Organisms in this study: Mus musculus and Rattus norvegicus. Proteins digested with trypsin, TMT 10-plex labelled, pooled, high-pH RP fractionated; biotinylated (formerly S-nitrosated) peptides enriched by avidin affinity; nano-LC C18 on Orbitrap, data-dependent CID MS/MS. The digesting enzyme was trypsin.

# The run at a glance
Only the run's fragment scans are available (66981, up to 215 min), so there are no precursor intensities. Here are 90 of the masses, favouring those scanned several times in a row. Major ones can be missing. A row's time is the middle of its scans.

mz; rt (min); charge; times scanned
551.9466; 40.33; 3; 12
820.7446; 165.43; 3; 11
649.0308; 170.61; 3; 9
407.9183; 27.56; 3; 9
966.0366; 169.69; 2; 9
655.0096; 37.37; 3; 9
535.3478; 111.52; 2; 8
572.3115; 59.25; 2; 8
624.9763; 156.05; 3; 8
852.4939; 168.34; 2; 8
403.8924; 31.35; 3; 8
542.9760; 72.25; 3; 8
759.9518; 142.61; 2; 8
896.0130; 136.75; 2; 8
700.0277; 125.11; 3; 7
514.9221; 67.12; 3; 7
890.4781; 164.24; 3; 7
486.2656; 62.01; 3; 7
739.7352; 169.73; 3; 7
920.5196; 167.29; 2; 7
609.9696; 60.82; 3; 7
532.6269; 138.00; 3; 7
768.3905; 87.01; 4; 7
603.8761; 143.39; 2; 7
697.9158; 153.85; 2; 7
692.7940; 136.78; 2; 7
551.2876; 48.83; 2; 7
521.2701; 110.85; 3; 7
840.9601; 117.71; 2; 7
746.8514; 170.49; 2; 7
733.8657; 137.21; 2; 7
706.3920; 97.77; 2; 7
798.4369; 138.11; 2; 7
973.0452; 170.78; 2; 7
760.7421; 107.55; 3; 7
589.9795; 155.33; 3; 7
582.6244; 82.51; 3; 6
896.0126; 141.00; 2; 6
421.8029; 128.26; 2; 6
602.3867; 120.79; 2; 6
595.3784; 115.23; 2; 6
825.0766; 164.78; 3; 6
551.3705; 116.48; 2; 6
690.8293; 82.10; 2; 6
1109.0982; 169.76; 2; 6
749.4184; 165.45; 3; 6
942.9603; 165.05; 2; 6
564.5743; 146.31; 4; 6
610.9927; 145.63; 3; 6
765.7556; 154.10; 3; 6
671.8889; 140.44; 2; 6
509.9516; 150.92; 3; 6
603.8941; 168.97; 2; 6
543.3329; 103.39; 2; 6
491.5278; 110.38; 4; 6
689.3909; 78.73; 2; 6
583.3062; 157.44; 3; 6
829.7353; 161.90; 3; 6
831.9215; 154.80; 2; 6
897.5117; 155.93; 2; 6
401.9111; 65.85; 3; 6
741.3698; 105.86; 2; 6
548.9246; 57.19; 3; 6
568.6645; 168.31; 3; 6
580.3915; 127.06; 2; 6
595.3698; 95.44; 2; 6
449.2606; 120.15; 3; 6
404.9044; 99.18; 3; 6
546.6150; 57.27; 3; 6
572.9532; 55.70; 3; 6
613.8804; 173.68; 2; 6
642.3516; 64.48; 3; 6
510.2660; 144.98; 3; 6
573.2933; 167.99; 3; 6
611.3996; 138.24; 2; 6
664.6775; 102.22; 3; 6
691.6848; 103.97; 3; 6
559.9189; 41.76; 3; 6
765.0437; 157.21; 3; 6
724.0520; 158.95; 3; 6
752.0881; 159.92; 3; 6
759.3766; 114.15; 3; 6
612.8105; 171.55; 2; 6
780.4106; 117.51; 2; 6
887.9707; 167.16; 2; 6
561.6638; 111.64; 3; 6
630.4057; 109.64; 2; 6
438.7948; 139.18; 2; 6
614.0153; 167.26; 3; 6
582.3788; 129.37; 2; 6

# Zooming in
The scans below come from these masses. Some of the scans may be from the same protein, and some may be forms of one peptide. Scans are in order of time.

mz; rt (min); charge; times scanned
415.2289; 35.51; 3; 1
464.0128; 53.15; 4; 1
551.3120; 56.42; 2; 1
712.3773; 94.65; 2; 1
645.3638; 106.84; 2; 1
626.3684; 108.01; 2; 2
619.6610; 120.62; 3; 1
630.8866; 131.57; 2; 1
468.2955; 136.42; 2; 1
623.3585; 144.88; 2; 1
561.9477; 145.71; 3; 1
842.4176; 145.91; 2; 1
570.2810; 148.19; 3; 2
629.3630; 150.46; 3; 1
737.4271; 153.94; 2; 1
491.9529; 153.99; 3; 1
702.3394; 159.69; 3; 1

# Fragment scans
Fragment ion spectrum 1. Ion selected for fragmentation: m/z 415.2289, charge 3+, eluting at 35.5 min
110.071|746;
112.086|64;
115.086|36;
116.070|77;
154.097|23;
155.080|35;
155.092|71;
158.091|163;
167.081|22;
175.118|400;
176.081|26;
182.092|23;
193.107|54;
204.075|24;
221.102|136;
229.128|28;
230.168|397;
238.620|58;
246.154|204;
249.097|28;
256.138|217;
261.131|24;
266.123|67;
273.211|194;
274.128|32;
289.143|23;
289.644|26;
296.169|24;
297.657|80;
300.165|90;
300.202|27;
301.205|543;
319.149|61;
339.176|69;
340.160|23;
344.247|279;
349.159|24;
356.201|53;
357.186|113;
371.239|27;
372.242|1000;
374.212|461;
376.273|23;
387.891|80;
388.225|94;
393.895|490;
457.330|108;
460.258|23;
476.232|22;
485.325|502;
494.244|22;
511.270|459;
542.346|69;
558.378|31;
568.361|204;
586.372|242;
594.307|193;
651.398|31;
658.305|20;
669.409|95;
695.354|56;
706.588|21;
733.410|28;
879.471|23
Proposed peptides: {"[+229.1629]-AALTM[+15.9949]HQAR": 0.99}
Marked peaks: imm(H) 110.07; imm(R-17) 112.09; y(1)-17 158.09; y(1) 175.12; y(2)-17 229.13; whole tag 230.17; y(2) 246.15; y(4)^2 256.14; internal HQ 266.12; a(1) 273.21; b(1) 301.21; a(2) 344.25; y(3)-18 356.20; y(3)-17 357.19; b(2) 372.24; y(3) 374.21; prec-64^3 393.90; a(3) 457.33; b(3) 485.33; y(4)-17 494.24; y(4) 511.27; a(4) 558.38; b(4)-18 568.36; b(4) 586.37; y(5)-64 594.31; y(5) 658.31; b(5)-64 669.41; y(6)-64 695.35; b(5) 733.41; y(8)-64 879.47

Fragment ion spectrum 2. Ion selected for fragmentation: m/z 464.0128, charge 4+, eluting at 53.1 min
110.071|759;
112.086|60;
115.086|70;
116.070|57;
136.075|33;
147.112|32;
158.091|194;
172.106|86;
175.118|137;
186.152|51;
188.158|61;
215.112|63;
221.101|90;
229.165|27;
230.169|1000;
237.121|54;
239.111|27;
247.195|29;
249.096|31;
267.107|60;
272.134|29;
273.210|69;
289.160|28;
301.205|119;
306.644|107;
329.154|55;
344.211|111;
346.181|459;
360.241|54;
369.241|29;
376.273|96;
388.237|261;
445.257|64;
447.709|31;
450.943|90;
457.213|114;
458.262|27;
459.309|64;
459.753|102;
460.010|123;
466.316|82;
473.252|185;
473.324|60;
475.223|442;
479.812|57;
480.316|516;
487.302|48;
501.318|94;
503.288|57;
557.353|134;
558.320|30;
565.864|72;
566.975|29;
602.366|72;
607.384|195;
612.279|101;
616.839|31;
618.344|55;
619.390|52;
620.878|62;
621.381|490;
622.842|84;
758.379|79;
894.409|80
Proposed peptides: {"[+229.1629]-ASITK[+229.1629]PGQHEGGGR": 0.99}
Marked peaks: imm(H) 110.07; imm(R-17) 112.09; y(1)-17 158.09; y(1) 175.12; y(2)-17 215.11; whole tag 230.17; internal HE-28 239.11; internal HE-18 249.10; internal HE 267.11; y(3)-17 272.13; a(1) 273.21; y(3) 289.16; b(1) 301.21; y(6)^2 306.64; y(4)-17 329.15; y(4) 346.18; a(2) 360.24; b(2) 388.24; y(9)^2 447.71; y(5)-18 457.21; internal TK[+229.1629] 459.31; prec-17^4 459.75; a(3) 473.32; y(5) 475.22; b(5)^2 480.32; b(3) 501.32; b(10)^3 503.29; b(7)^2 557.35; b(4) 602.37; y(6) 612.28; prec^3 618.34; b(8)^2 621.38; y(9) 894.41

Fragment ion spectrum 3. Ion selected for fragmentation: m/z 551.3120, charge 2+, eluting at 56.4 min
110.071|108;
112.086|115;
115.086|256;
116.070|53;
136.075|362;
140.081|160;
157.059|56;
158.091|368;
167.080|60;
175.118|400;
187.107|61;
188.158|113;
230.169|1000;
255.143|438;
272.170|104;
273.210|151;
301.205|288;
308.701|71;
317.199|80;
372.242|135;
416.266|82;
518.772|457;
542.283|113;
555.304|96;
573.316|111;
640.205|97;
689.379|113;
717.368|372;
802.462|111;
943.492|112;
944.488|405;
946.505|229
Proposed peptides: {"[+229.1629]-AANSSGLPR": 0.90}
Marked peaks: imm(R-17) 112.09; y(1)-17 158.09; y(1) 175.12; whole tag 230.17; y(2)-17 255.14; y(2) 272.17; a(1) 273.21; b(1) 301.21; b(2) 372.24; b(4)-18 555.30; b(4) 573.32; a(6) 689.38; b(6) 717.37

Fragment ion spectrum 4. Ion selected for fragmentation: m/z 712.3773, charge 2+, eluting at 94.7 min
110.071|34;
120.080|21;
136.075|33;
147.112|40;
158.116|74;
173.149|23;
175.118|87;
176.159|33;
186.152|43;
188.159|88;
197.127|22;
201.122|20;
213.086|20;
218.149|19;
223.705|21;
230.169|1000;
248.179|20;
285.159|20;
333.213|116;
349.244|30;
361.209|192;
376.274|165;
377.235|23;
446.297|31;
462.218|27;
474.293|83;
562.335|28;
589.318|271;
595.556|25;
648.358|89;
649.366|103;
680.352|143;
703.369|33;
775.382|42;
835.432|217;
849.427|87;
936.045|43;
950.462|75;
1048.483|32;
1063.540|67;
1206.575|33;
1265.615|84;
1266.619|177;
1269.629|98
Proposed peptides: {"[+229.1629]-MIDGESGEK[+229.1629]": 0.99}
Marked peaks: whole tag 230.17; a(1) 333.21; b(1) 361.21; y(1) 376.27; a(2) 446.30; b(2) 474.29; y(3) 562.34; b(3) 589.32; y(4) 649.37; prec-18^2 703.37; b(5) 775.38; y(6) 835.43; y(7) 950.46; b(8) 1048.48; y(8) 1063.54

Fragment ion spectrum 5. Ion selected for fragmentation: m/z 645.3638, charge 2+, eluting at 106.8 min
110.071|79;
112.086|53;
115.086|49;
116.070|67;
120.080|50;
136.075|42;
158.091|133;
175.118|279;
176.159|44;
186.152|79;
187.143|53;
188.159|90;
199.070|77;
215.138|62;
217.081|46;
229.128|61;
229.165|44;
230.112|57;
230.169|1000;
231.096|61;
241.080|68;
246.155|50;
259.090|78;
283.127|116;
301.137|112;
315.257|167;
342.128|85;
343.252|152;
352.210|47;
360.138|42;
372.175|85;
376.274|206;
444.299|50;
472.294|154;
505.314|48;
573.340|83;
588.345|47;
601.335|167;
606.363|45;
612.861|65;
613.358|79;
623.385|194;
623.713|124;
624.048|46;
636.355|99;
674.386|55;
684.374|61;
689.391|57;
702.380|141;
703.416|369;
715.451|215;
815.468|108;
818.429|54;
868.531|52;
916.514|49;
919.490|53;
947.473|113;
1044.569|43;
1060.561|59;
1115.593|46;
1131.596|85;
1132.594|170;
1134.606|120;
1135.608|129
Proposed peptides: {"[+229.1629]-LEETITQAR": 0.50, "[+229.1629]-IEETITQAR": 0.50}
Marked peaks under the best match: imm(R-17) 112.09; y(1)-17 158.09; y(1) 175.12; y(2)-17 229.13; whole tag 230.17; y(2) 246.16; a(1) 315.26; internal EET-18 342.13; b(1) 343.25; internal EET 360.14; a(2) 444.30; b(2) 472.29; a(3) 573.34; y(5) 588.35; b(3) 601.34; prec-18^2 636.36; a(4) 674.39; b(4)-18 684.37; y(6) 689.39; b(4) 702.38; b(5) 815.47; y(7) 818.43; b(6) 916.51; y(8) 947.47; b(7) 1044.57

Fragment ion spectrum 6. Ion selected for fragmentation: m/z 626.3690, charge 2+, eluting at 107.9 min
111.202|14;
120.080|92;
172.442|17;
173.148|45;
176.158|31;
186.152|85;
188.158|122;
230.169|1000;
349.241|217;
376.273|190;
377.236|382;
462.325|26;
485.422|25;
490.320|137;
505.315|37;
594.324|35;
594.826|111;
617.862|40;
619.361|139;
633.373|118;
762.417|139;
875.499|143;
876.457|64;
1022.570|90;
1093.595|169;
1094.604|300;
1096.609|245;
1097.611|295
Proposed peptides: {"[+229.1629]-FLEEAGK[+229.1629]": 0.95}
Marked peaks: imm(F) 120.08; whole tag 230.17; a(1) 349.24; y(1) 376.27; b(1) 377.24; a(2) 462.33; b(2) 490.32; b(3) 619.36; y(4) 633.37; y(5) 762.42; y(6) 875.50; b(6) 876.46

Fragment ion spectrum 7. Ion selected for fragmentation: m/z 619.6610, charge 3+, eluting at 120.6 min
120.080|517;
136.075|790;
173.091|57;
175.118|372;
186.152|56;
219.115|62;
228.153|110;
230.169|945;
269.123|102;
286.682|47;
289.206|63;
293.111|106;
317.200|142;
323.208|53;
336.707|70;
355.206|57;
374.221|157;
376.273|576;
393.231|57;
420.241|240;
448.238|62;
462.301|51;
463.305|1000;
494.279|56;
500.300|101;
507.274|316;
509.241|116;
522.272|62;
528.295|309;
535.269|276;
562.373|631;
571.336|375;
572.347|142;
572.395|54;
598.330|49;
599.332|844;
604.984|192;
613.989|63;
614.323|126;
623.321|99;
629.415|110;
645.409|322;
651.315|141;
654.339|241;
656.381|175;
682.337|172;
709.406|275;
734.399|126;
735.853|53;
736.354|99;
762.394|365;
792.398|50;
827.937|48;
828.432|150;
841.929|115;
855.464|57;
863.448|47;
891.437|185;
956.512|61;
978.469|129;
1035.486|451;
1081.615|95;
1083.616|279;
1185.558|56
Proposed peptides: {"[+229.1629]-SGPGAYESGIM[+15.9949]VSK[+229.1629]": 0.99}
Marked peaks: imm(Y) 136.08; whole tag 230.17; a(1) 289.21; internal YE 293.11; b(1) 317.20; y(4)-64^2 323.21; y(4)^2 355.21; b(2) 374.22; y(1) 376.27; y(2) 463.31; a(4) 500.30; b(4) 528.30; y(3) 562.37; a(5) 571.34; prec-64^3 598.33; b(5) 599.33; prec-17^3 613.99; prec-17^3 iso1 614.32; y(4)-64 645.41; y(4) 709.41; a(6) 734.40; b(6) 762.39; b(7) 891.44; b(8) 978.47; b(9) 1035.49

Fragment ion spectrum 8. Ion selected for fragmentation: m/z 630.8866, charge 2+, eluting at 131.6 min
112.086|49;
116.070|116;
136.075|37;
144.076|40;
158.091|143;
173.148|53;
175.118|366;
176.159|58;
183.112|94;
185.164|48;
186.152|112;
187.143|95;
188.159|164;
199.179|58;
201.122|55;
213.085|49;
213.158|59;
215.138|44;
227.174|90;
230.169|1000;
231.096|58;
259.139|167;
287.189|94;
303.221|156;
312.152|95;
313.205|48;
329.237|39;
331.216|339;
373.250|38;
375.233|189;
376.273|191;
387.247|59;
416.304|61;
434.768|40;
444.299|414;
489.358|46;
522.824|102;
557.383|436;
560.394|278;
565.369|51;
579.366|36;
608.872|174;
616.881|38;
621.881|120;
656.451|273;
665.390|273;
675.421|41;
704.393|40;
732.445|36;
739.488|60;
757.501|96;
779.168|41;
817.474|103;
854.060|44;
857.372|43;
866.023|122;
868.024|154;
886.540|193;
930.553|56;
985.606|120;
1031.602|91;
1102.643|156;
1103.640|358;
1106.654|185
Proposed peptides: {"[+229.1629]-TLLVTEVTR": 0.99}
Marked peaks: imm(R-17) 112.09; y(1)-17 158.09; y(1) 175.12; whole tag 230.17; y(2)-17 259.14; a(1) 303.22; b(1) 331.22; y(3) 375.23; a(2) 416.30; b(2) 444.30; b(3) 557.38; prec-18^2 621.88; b(4) 656.45; y(6) 704.39; b(5)-18 739.49; b(5) 757.50; y(7) 817.47; b(6) 886.54; y(8) 930.55; b(7) 985.61

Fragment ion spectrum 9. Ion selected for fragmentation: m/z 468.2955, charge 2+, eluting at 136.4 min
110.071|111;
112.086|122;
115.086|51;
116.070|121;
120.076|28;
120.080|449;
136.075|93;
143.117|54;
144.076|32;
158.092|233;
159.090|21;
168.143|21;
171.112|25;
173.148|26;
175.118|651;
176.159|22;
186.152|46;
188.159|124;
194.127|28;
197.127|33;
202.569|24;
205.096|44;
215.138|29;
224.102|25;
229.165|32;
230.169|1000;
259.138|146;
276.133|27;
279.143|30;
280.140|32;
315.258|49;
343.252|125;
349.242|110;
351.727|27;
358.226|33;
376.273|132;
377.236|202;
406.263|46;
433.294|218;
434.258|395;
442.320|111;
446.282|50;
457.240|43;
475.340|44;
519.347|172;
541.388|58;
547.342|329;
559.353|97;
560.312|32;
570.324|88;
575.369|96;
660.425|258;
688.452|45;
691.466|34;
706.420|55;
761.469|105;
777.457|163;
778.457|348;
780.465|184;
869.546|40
Proposed peptides: none found

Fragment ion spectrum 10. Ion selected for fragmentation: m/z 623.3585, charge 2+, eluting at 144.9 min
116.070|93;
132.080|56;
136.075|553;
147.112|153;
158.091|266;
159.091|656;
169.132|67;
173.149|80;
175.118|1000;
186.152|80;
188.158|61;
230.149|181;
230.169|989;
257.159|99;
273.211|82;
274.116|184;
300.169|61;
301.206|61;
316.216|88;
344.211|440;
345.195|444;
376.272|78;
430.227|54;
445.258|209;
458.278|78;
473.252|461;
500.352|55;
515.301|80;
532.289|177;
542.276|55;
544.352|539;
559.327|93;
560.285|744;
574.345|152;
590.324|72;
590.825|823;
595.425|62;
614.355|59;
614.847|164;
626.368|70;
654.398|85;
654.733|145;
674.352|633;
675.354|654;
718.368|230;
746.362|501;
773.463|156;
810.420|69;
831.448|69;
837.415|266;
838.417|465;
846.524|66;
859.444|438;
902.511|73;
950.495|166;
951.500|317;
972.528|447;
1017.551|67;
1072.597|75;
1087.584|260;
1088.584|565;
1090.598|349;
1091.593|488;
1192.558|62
Proposed peptides: {"[+229.1629]-NESWILVR": 0.99}
Marked peaks: y(1)-17 158.09; imm(W) 159.09; y(1) 175.12; whole tag 230.17; y(2)-17 257.16; a(1) 316.22; b(1) 344.21; a(2) 445.26; b(2) 473.25; y(4) 500.35; a(3) 532.29; b(3)-18 542.28; b(3) 560.29; prec-18^2 614.36; prec-17^2 614.85; a(4) 718.37; b(4) 746.36; y(6) 773.46; a(5) 831.45; b(5) 859.44; y(7) 902.51; b(6) 972.53

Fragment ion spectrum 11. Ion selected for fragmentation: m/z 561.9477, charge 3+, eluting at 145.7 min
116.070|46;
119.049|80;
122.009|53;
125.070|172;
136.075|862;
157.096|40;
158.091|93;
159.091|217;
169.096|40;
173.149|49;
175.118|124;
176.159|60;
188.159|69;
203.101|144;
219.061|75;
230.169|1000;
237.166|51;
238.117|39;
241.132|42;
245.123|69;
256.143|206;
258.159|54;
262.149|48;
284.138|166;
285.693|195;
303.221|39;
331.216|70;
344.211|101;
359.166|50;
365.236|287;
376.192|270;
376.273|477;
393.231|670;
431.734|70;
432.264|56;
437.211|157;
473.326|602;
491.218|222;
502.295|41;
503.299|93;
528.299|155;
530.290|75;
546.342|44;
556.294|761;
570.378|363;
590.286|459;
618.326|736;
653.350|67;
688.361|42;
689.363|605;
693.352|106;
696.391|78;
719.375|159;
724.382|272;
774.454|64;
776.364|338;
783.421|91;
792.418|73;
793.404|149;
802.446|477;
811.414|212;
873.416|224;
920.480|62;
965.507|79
Proposed peptides: {"[+229.1629]-YYPASPWVDNSR": 0.99}
Marked peaks: imm(Y) 136.08; y(1)-17 158.09; imm(W) 159.09; internal PA 169.10; y(1) 175.12; whole tag 230.17; y(2)-17 245.12; internal PW-28 256.14; y(2) 262.15; internal PW 284.14; y(3)-17 359.17; a(1) 365.24; y(3) 376.19; b(1) 393.23; y(7)^2 437.21; y(4) 491.22; a(2) 528.30; b(2) 556.29; y(5) 590.29; b(3) 653.35; a(4) 696.39; b(4) 724.38; y(6) 776.36; a(5) 783.42; b(5)-18 793.40; b(5) 811.41; y(7) 873.42

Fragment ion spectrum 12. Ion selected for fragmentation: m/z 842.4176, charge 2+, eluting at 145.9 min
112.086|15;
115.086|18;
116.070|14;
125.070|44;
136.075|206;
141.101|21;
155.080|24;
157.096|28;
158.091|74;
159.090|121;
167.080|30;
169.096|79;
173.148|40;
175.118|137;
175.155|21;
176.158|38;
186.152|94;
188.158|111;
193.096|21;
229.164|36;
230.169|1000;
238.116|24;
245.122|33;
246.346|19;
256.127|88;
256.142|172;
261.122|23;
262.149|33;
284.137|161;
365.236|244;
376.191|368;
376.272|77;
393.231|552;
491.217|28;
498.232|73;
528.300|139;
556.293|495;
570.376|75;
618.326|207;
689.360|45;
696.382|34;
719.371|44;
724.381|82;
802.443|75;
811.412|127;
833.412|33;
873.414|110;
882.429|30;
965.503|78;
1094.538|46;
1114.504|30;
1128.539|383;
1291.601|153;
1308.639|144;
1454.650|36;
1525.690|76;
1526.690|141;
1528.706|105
The same neutral mass as scan 11, at another charge and at about the same time. Recurring here: scan 11's b(2), b(4), b(5), y(1), y(2), y(3), y(4) and y(7).
Proposed peptides: {"[+229.1629]-YYPASPWVDNSR": 0.99}
Marked peaks: imm(R-17) 112.09; imm(Y) 136.08; internal PA-28 141.10; y(1)-17 158.09; imm(W) 159.09; internal PA 169.10; y(1) 175.12; whole tag 230.17; internal PAS-18 238.12; y(2)-17 245.12; internal PAS 256.13; internal PW-28 256.14; internal YP 261.12; y(2) 262.15; internal PW 284.14; a(1) 365.24; y(3) 376.19; b(1) 393.23; y(4) 491.22; internal PWVD 498.23; a(2) 528.30; b(2) 556.29; a(4) 696.38; b(4) 724.38; b(5) 811.41; prec-18^2 833.41; y(7) 873.41; b(7) 1094.54; y(10) 1128.54; y(11) 1291.60; b(9) 1308.64

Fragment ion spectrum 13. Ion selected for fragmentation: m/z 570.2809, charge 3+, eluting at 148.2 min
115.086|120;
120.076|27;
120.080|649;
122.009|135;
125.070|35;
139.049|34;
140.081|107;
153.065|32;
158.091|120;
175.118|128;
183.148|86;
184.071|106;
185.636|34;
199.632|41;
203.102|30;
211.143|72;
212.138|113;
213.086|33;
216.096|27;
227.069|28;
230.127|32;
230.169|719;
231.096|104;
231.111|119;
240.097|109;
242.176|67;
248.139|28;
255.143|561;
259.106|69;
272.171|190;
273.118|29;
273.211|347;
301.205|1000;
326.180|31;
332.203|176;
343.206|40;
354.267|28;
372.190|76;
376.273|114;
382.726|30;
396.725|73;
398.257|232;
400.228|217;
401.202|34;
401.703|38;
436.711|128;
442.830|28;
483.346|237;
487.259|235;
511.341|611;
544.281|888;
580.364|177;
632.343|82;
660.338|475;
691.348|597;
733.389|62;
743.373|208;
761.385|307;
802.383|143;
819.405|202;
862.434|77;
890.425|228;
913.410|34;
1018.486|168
Proposed peptides: {"[+229.1629]-APLC[+45.9877]TEQFGSGAPR": 0.99}
Marked peaks: imm(F) 120.08; y(1)-17 158.09; y(1) 175.12; internal PL-28 183.15; internal TE-28 203.10; internal PL 211.14; internal TE-18 213.09; internal SGA 216.10; whole tag 230.17; internal TE 231.10; y(2)-17 255.14; y(2) 272.17; internal GSGA 273.12; a(1) 273.21; b(1) 301.21; y(3)-17 326.18; y(3) 343.21; b(2) 398.26; y(4) 400.23; y(8)-18^2 401.20; a(3) 483.35; y(5) 487.26; b(3) 511.34; y(6) 544.28; a(4) 632.34; b(4) 660.34; y(7) 691.35; a(5) 733.39; b(5)-18 743.37; b(5) 761.39; y(8)-17 802.38; y(8) 819.41; a(6) 862.43; b(6) 890.43; b(7) 1018.49

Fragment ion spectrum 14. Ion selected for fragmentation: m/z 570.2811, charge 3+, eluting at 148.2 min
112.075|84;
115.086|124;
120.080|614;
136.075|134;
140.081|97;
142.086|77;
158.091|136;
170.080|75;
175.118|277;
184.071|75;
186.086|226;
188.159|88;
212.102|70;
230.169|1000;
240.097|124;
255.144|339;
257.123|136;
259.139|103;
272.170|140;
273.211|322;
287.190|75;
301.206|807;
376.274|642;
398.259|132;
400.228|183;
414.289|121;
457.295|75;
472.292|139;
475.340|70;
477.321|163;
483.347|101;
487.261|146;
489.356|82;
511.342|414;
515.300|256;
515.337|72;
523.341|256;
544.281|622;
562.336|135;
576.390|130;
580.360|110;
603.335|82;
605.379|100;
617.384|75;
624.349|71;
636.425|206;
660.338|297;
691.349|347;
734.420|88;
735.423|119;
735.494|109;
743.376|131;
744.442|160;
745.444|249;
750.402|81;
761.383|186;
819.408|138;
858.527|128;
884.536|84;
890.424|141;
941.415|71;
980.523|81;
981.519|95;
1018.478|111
Same precursor as scan 13 and at about the same time. Recurring here: that scan's b(7), y(1), y(2), y(4), y(5), y(6), y(7) and y(8).
Proposed peptides: {"[+229.1629]-APLC[+45.9877]TEQFGSGAPR": 0.99}
Marked peaks: imm(F) 120.08; y(1)-17 158.09; y(1) 175.12; whole tag 230.17; y(2)-17 255.14; y(2) 272.17; a(1) 273.21; b(1) 301.21; b(2) 398.26; y(4) 400.23; a(3) 483.35; y(5) 487.26; b(3) 511.34; y(6) 544.28; b(4) 660.34; y(7) 691.35; b(5)-18 743.38; b(5) 761.38; y(8) 819.41; b(6) 890.42; b(7) 1018.48

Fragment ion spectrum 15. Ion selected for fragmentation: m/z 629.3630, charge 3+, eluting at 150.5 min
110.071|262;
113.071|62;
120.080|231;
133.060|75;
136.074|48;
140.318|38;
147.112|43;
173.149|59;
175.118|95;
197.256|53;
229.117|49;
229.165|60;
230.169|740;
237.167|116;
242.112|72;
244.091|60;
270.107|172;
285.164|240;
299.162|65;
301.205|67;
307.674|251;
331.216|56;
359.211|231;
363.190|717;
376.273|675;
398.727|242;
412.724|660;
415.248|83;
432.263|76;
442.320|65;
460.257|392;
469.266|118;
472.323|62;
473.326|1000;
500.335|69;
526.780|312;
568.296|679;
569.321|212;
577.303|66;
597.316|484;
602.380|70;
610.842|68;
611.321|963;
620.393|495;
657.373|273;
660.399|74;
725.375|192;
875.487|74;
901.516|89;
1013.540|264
Proposed peptides: {"[+229.1629]-ETHQVLDTLFPK[+229.1629]": 0.99}
Marked peaks: imm(H) 110.07; imm(F) 120.08; internal LD 229.12; whole tag 230.17; y(2)^2 237.17; b(3)^2 299.16; a(1) 331.22; b(1) 359.21; b(4)^2 363.19; y(1) 376.27; b(5)^2 412.72; a(2) 432.26; b(2) 460.26; b(6)^2 469.27; y(2) 473.33; b(7)^2 526.78; b(8)-18^2 568.30; a(3) 569.32; b(8)^2 577.30; b(3) 597.32; y(3)-18 602.38; y(3) 620.39; b(4) 725.38

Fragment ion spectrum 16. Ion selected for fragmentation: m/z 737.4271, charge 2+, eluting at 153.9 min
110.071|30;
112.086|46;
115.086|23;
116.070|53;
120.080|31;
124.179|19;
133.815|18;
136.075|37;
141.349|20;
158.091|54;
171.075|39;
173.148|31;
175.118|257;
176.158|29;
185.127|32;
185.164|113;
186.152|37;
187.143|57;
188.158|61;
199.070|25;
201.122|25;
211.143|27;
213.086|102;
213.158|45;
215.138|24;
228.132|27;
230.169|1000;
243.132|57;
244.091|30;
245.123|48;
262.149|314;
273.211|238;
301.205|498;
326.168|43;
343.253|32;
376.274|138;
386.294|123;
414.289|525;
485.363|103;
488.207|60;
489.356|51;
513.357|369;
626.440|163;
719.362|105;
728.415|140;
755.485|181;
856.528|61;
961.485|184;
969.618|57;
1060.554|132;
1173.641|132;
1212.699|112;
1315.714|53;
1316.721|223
Proposed peptides: {"[+229.1629]-ALVLETLNESR": 0.99}
Marked peaks: imm(R-17) 112.09; y(1)-17 158.09; y(1) 175.12; internal LV-28 185.16; internal TL-28 187.14; internal LV 213.16; internal TL 215.14; internal LN 228.13; whole tag 230.17; internal LE 243.13; internal NE 244.09; y(2)-17 245.12; y(2) 262.15; a(1) 273.21; b(1) 301.21; a(2) 386.29; b(2) 414.29; a(3) 485.36; y(4)-17 488.21; b(3) 513.36; b(4) 626.44; y(6) 719.36; prec-18^2 728.42; b(5) 755.49; b(6) 856.53; y(8) 961.49; b(7) 969.62; y(9) 1060.55; y(10) 1173.64; b(9) 1212.70

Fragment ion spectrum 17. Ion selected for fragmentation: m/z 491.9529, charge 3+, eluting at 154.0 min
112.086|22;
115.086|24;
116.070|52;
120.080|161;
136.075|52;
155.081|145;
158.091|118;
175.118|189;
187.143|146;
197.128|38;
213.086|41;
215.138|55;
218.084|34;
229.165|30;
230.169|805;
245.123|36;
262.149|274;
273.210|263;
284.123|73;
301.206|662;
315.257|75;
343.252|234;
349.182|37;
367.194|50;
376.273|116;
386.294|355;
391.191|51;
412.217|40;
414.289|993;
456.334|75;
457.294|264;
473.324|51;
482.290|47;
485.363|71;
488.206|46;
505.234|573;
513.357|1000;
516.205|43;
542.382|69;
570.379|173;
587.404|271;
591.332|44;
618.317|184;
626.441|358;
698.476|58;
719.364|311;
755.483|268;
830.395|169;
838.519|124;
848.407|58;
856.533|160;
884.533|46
Same neutral mass as scan 16, in a different charge state and at about the same time. Shared peaks include scan 16's b(2), b(3), b(4), b(5), b(6), y(1), y(2) and y(6).
Proposed peptides: {"[+229.1629]-ALVLETLNESR": 0.99}
Marked peaks: imm(R-17) 112.09; y(1)-17 158.09; y(1) 175.12; internal TL-28 187.14; internal TL-18 197.13; internal TL 215.14; whole tag 230.17; y(2)-17 245.12; y(2) 262.15; a(1) 273.21; b(1) 301.21; a(2) 386.29; y(3) 391.19; b(2) 414.29; a(3) 485.36; y(4)-17 488.21; y(4) 505.23; b(3) 513.36; y(5) 618.32; b(4) 626.44; y(6) 719.36; b(5) 755.48; y(7)-18 830.40; b(6)-18 838.52; y(7) 848.41; b(6) 856.53

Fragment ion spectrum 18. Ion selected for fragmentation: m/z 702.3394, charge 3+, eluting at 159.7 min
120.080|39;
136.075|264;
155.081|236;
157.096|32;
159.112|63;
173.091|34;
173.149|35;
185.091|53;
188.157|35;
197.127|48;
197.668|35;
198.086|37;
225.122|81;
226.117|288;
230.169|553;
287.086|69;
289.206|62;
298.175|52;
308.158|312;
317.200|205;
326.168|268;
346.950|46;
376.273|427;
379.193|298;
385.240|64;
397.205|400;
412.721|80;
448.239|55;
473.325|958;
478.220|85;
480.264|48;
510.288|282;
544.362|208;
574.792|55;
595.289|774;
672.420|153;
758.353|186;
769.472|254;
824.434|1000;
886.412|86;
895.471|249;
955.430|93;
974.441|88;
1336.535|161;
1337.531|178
Proposed peptides: {"[+229.1629]-SYDYQSVC[+45.9877]DPGAAPK[+229.1629]": 0.99}
Marked peaks: imm(Y) 136.08; internal PG 155.08; internal PGA 226.12; whole tag 230.17; a(1) 289.21; b(1) 317.20; y(1) 376.27; y(6)^2 385.24; y(2) 473.33; b(2) 480.26; y(3) 544.36; b(3) 595.29; y(5) 672.42; b(4) 758.35; y(6) 769.47; b(5) 886.41; b(6)-18 955.43; b(9) 1336.54; b(9) iso1 1337.53

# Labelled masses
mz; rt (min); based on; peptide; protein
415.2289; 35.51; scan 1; [+229.1629]-AALTM[+15.9949]HQAR; Rusf1
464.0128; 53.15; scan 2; [+229.1629]-ASITK[+229.1629]PGQHEGGGR; Rusf1
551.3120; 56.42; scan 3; [+229.1629]-AANSSGLPR; Sh3bp4
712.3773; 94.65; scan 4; [+229.1629]-MIDGESGEK[+229.1629]; Cacna2d1
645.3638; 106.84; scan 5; [+229.1629]-LEETITQAR (I or L uncertain); Cacna2d1
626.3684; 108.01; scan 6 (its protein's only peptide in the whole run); [+229.1629]-FLEEAGK[+229.1629]; Uncharacterized protein (A0A8I6ABF9) (rests on one peptide)
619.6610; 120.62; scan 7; [+229.1629]-SGPGAYESGIM[+15.9949]VSK[+229.1629]; Cacna2d1
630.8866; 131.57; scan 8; [+229.1629]-TLLVTEVTR; Sh3bp4
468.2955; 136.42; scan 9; unknown; -
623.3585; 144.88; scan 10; [+229.1629]-NESWILVR; Rusf1
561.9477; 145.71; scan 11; [+229.1629]-YYPASPWVDNSR; Cacna2d1
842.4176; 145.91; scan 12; [+229.1629]-YYPASPWVDNSR; Cacna2d1
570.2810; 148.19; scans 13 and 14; [+229.1629]-APLC[+45.9877]TEQFGSGAPR; Rusf1
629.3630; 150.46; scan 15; [+229.1629]-ETHQVLDTLFPK[+229.1629]; Rusf1
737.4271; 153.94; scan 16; [+229.1629]-ALVLETLNESR; Rusf1
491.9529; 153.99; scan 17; [+229.1629]-ALVLETLNESR; Rusf1
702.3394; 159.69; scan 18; [+229.1629]-SYDYQSVC[+45.9877]DPGAAPK[+229.1629]; Cacna2d1

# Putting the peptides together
- Scans 1, 2, 10, 13, 14, 15, 16 and 17: 6 peptides of RUS family member 1 (Rusf1, Q499P8, Rattus norvegicus). These scans cover residues 9-22, 46-59, 210-218, 279-289 and 412-431 of its 466 residues.
- Scans 3 and 8: 2 peptides of SH3 domain-binding protein 4 (Sh3bp4, Q9JJS5, Rattus norvegicus). These scans cover residues 8-16 and 501-509 of its 961 residues.
- Scans 4, 5, 7, 11, 12 and 18: 5 peptides of Voltage-dependent calcium channel subunit alpha-2/delta-1 (Cacna2d1, P54290, Rattus norvegicus). These scans cover residues 216-227, 558-566, 616-624, 771-784 and 885-899 of its 1091 residues.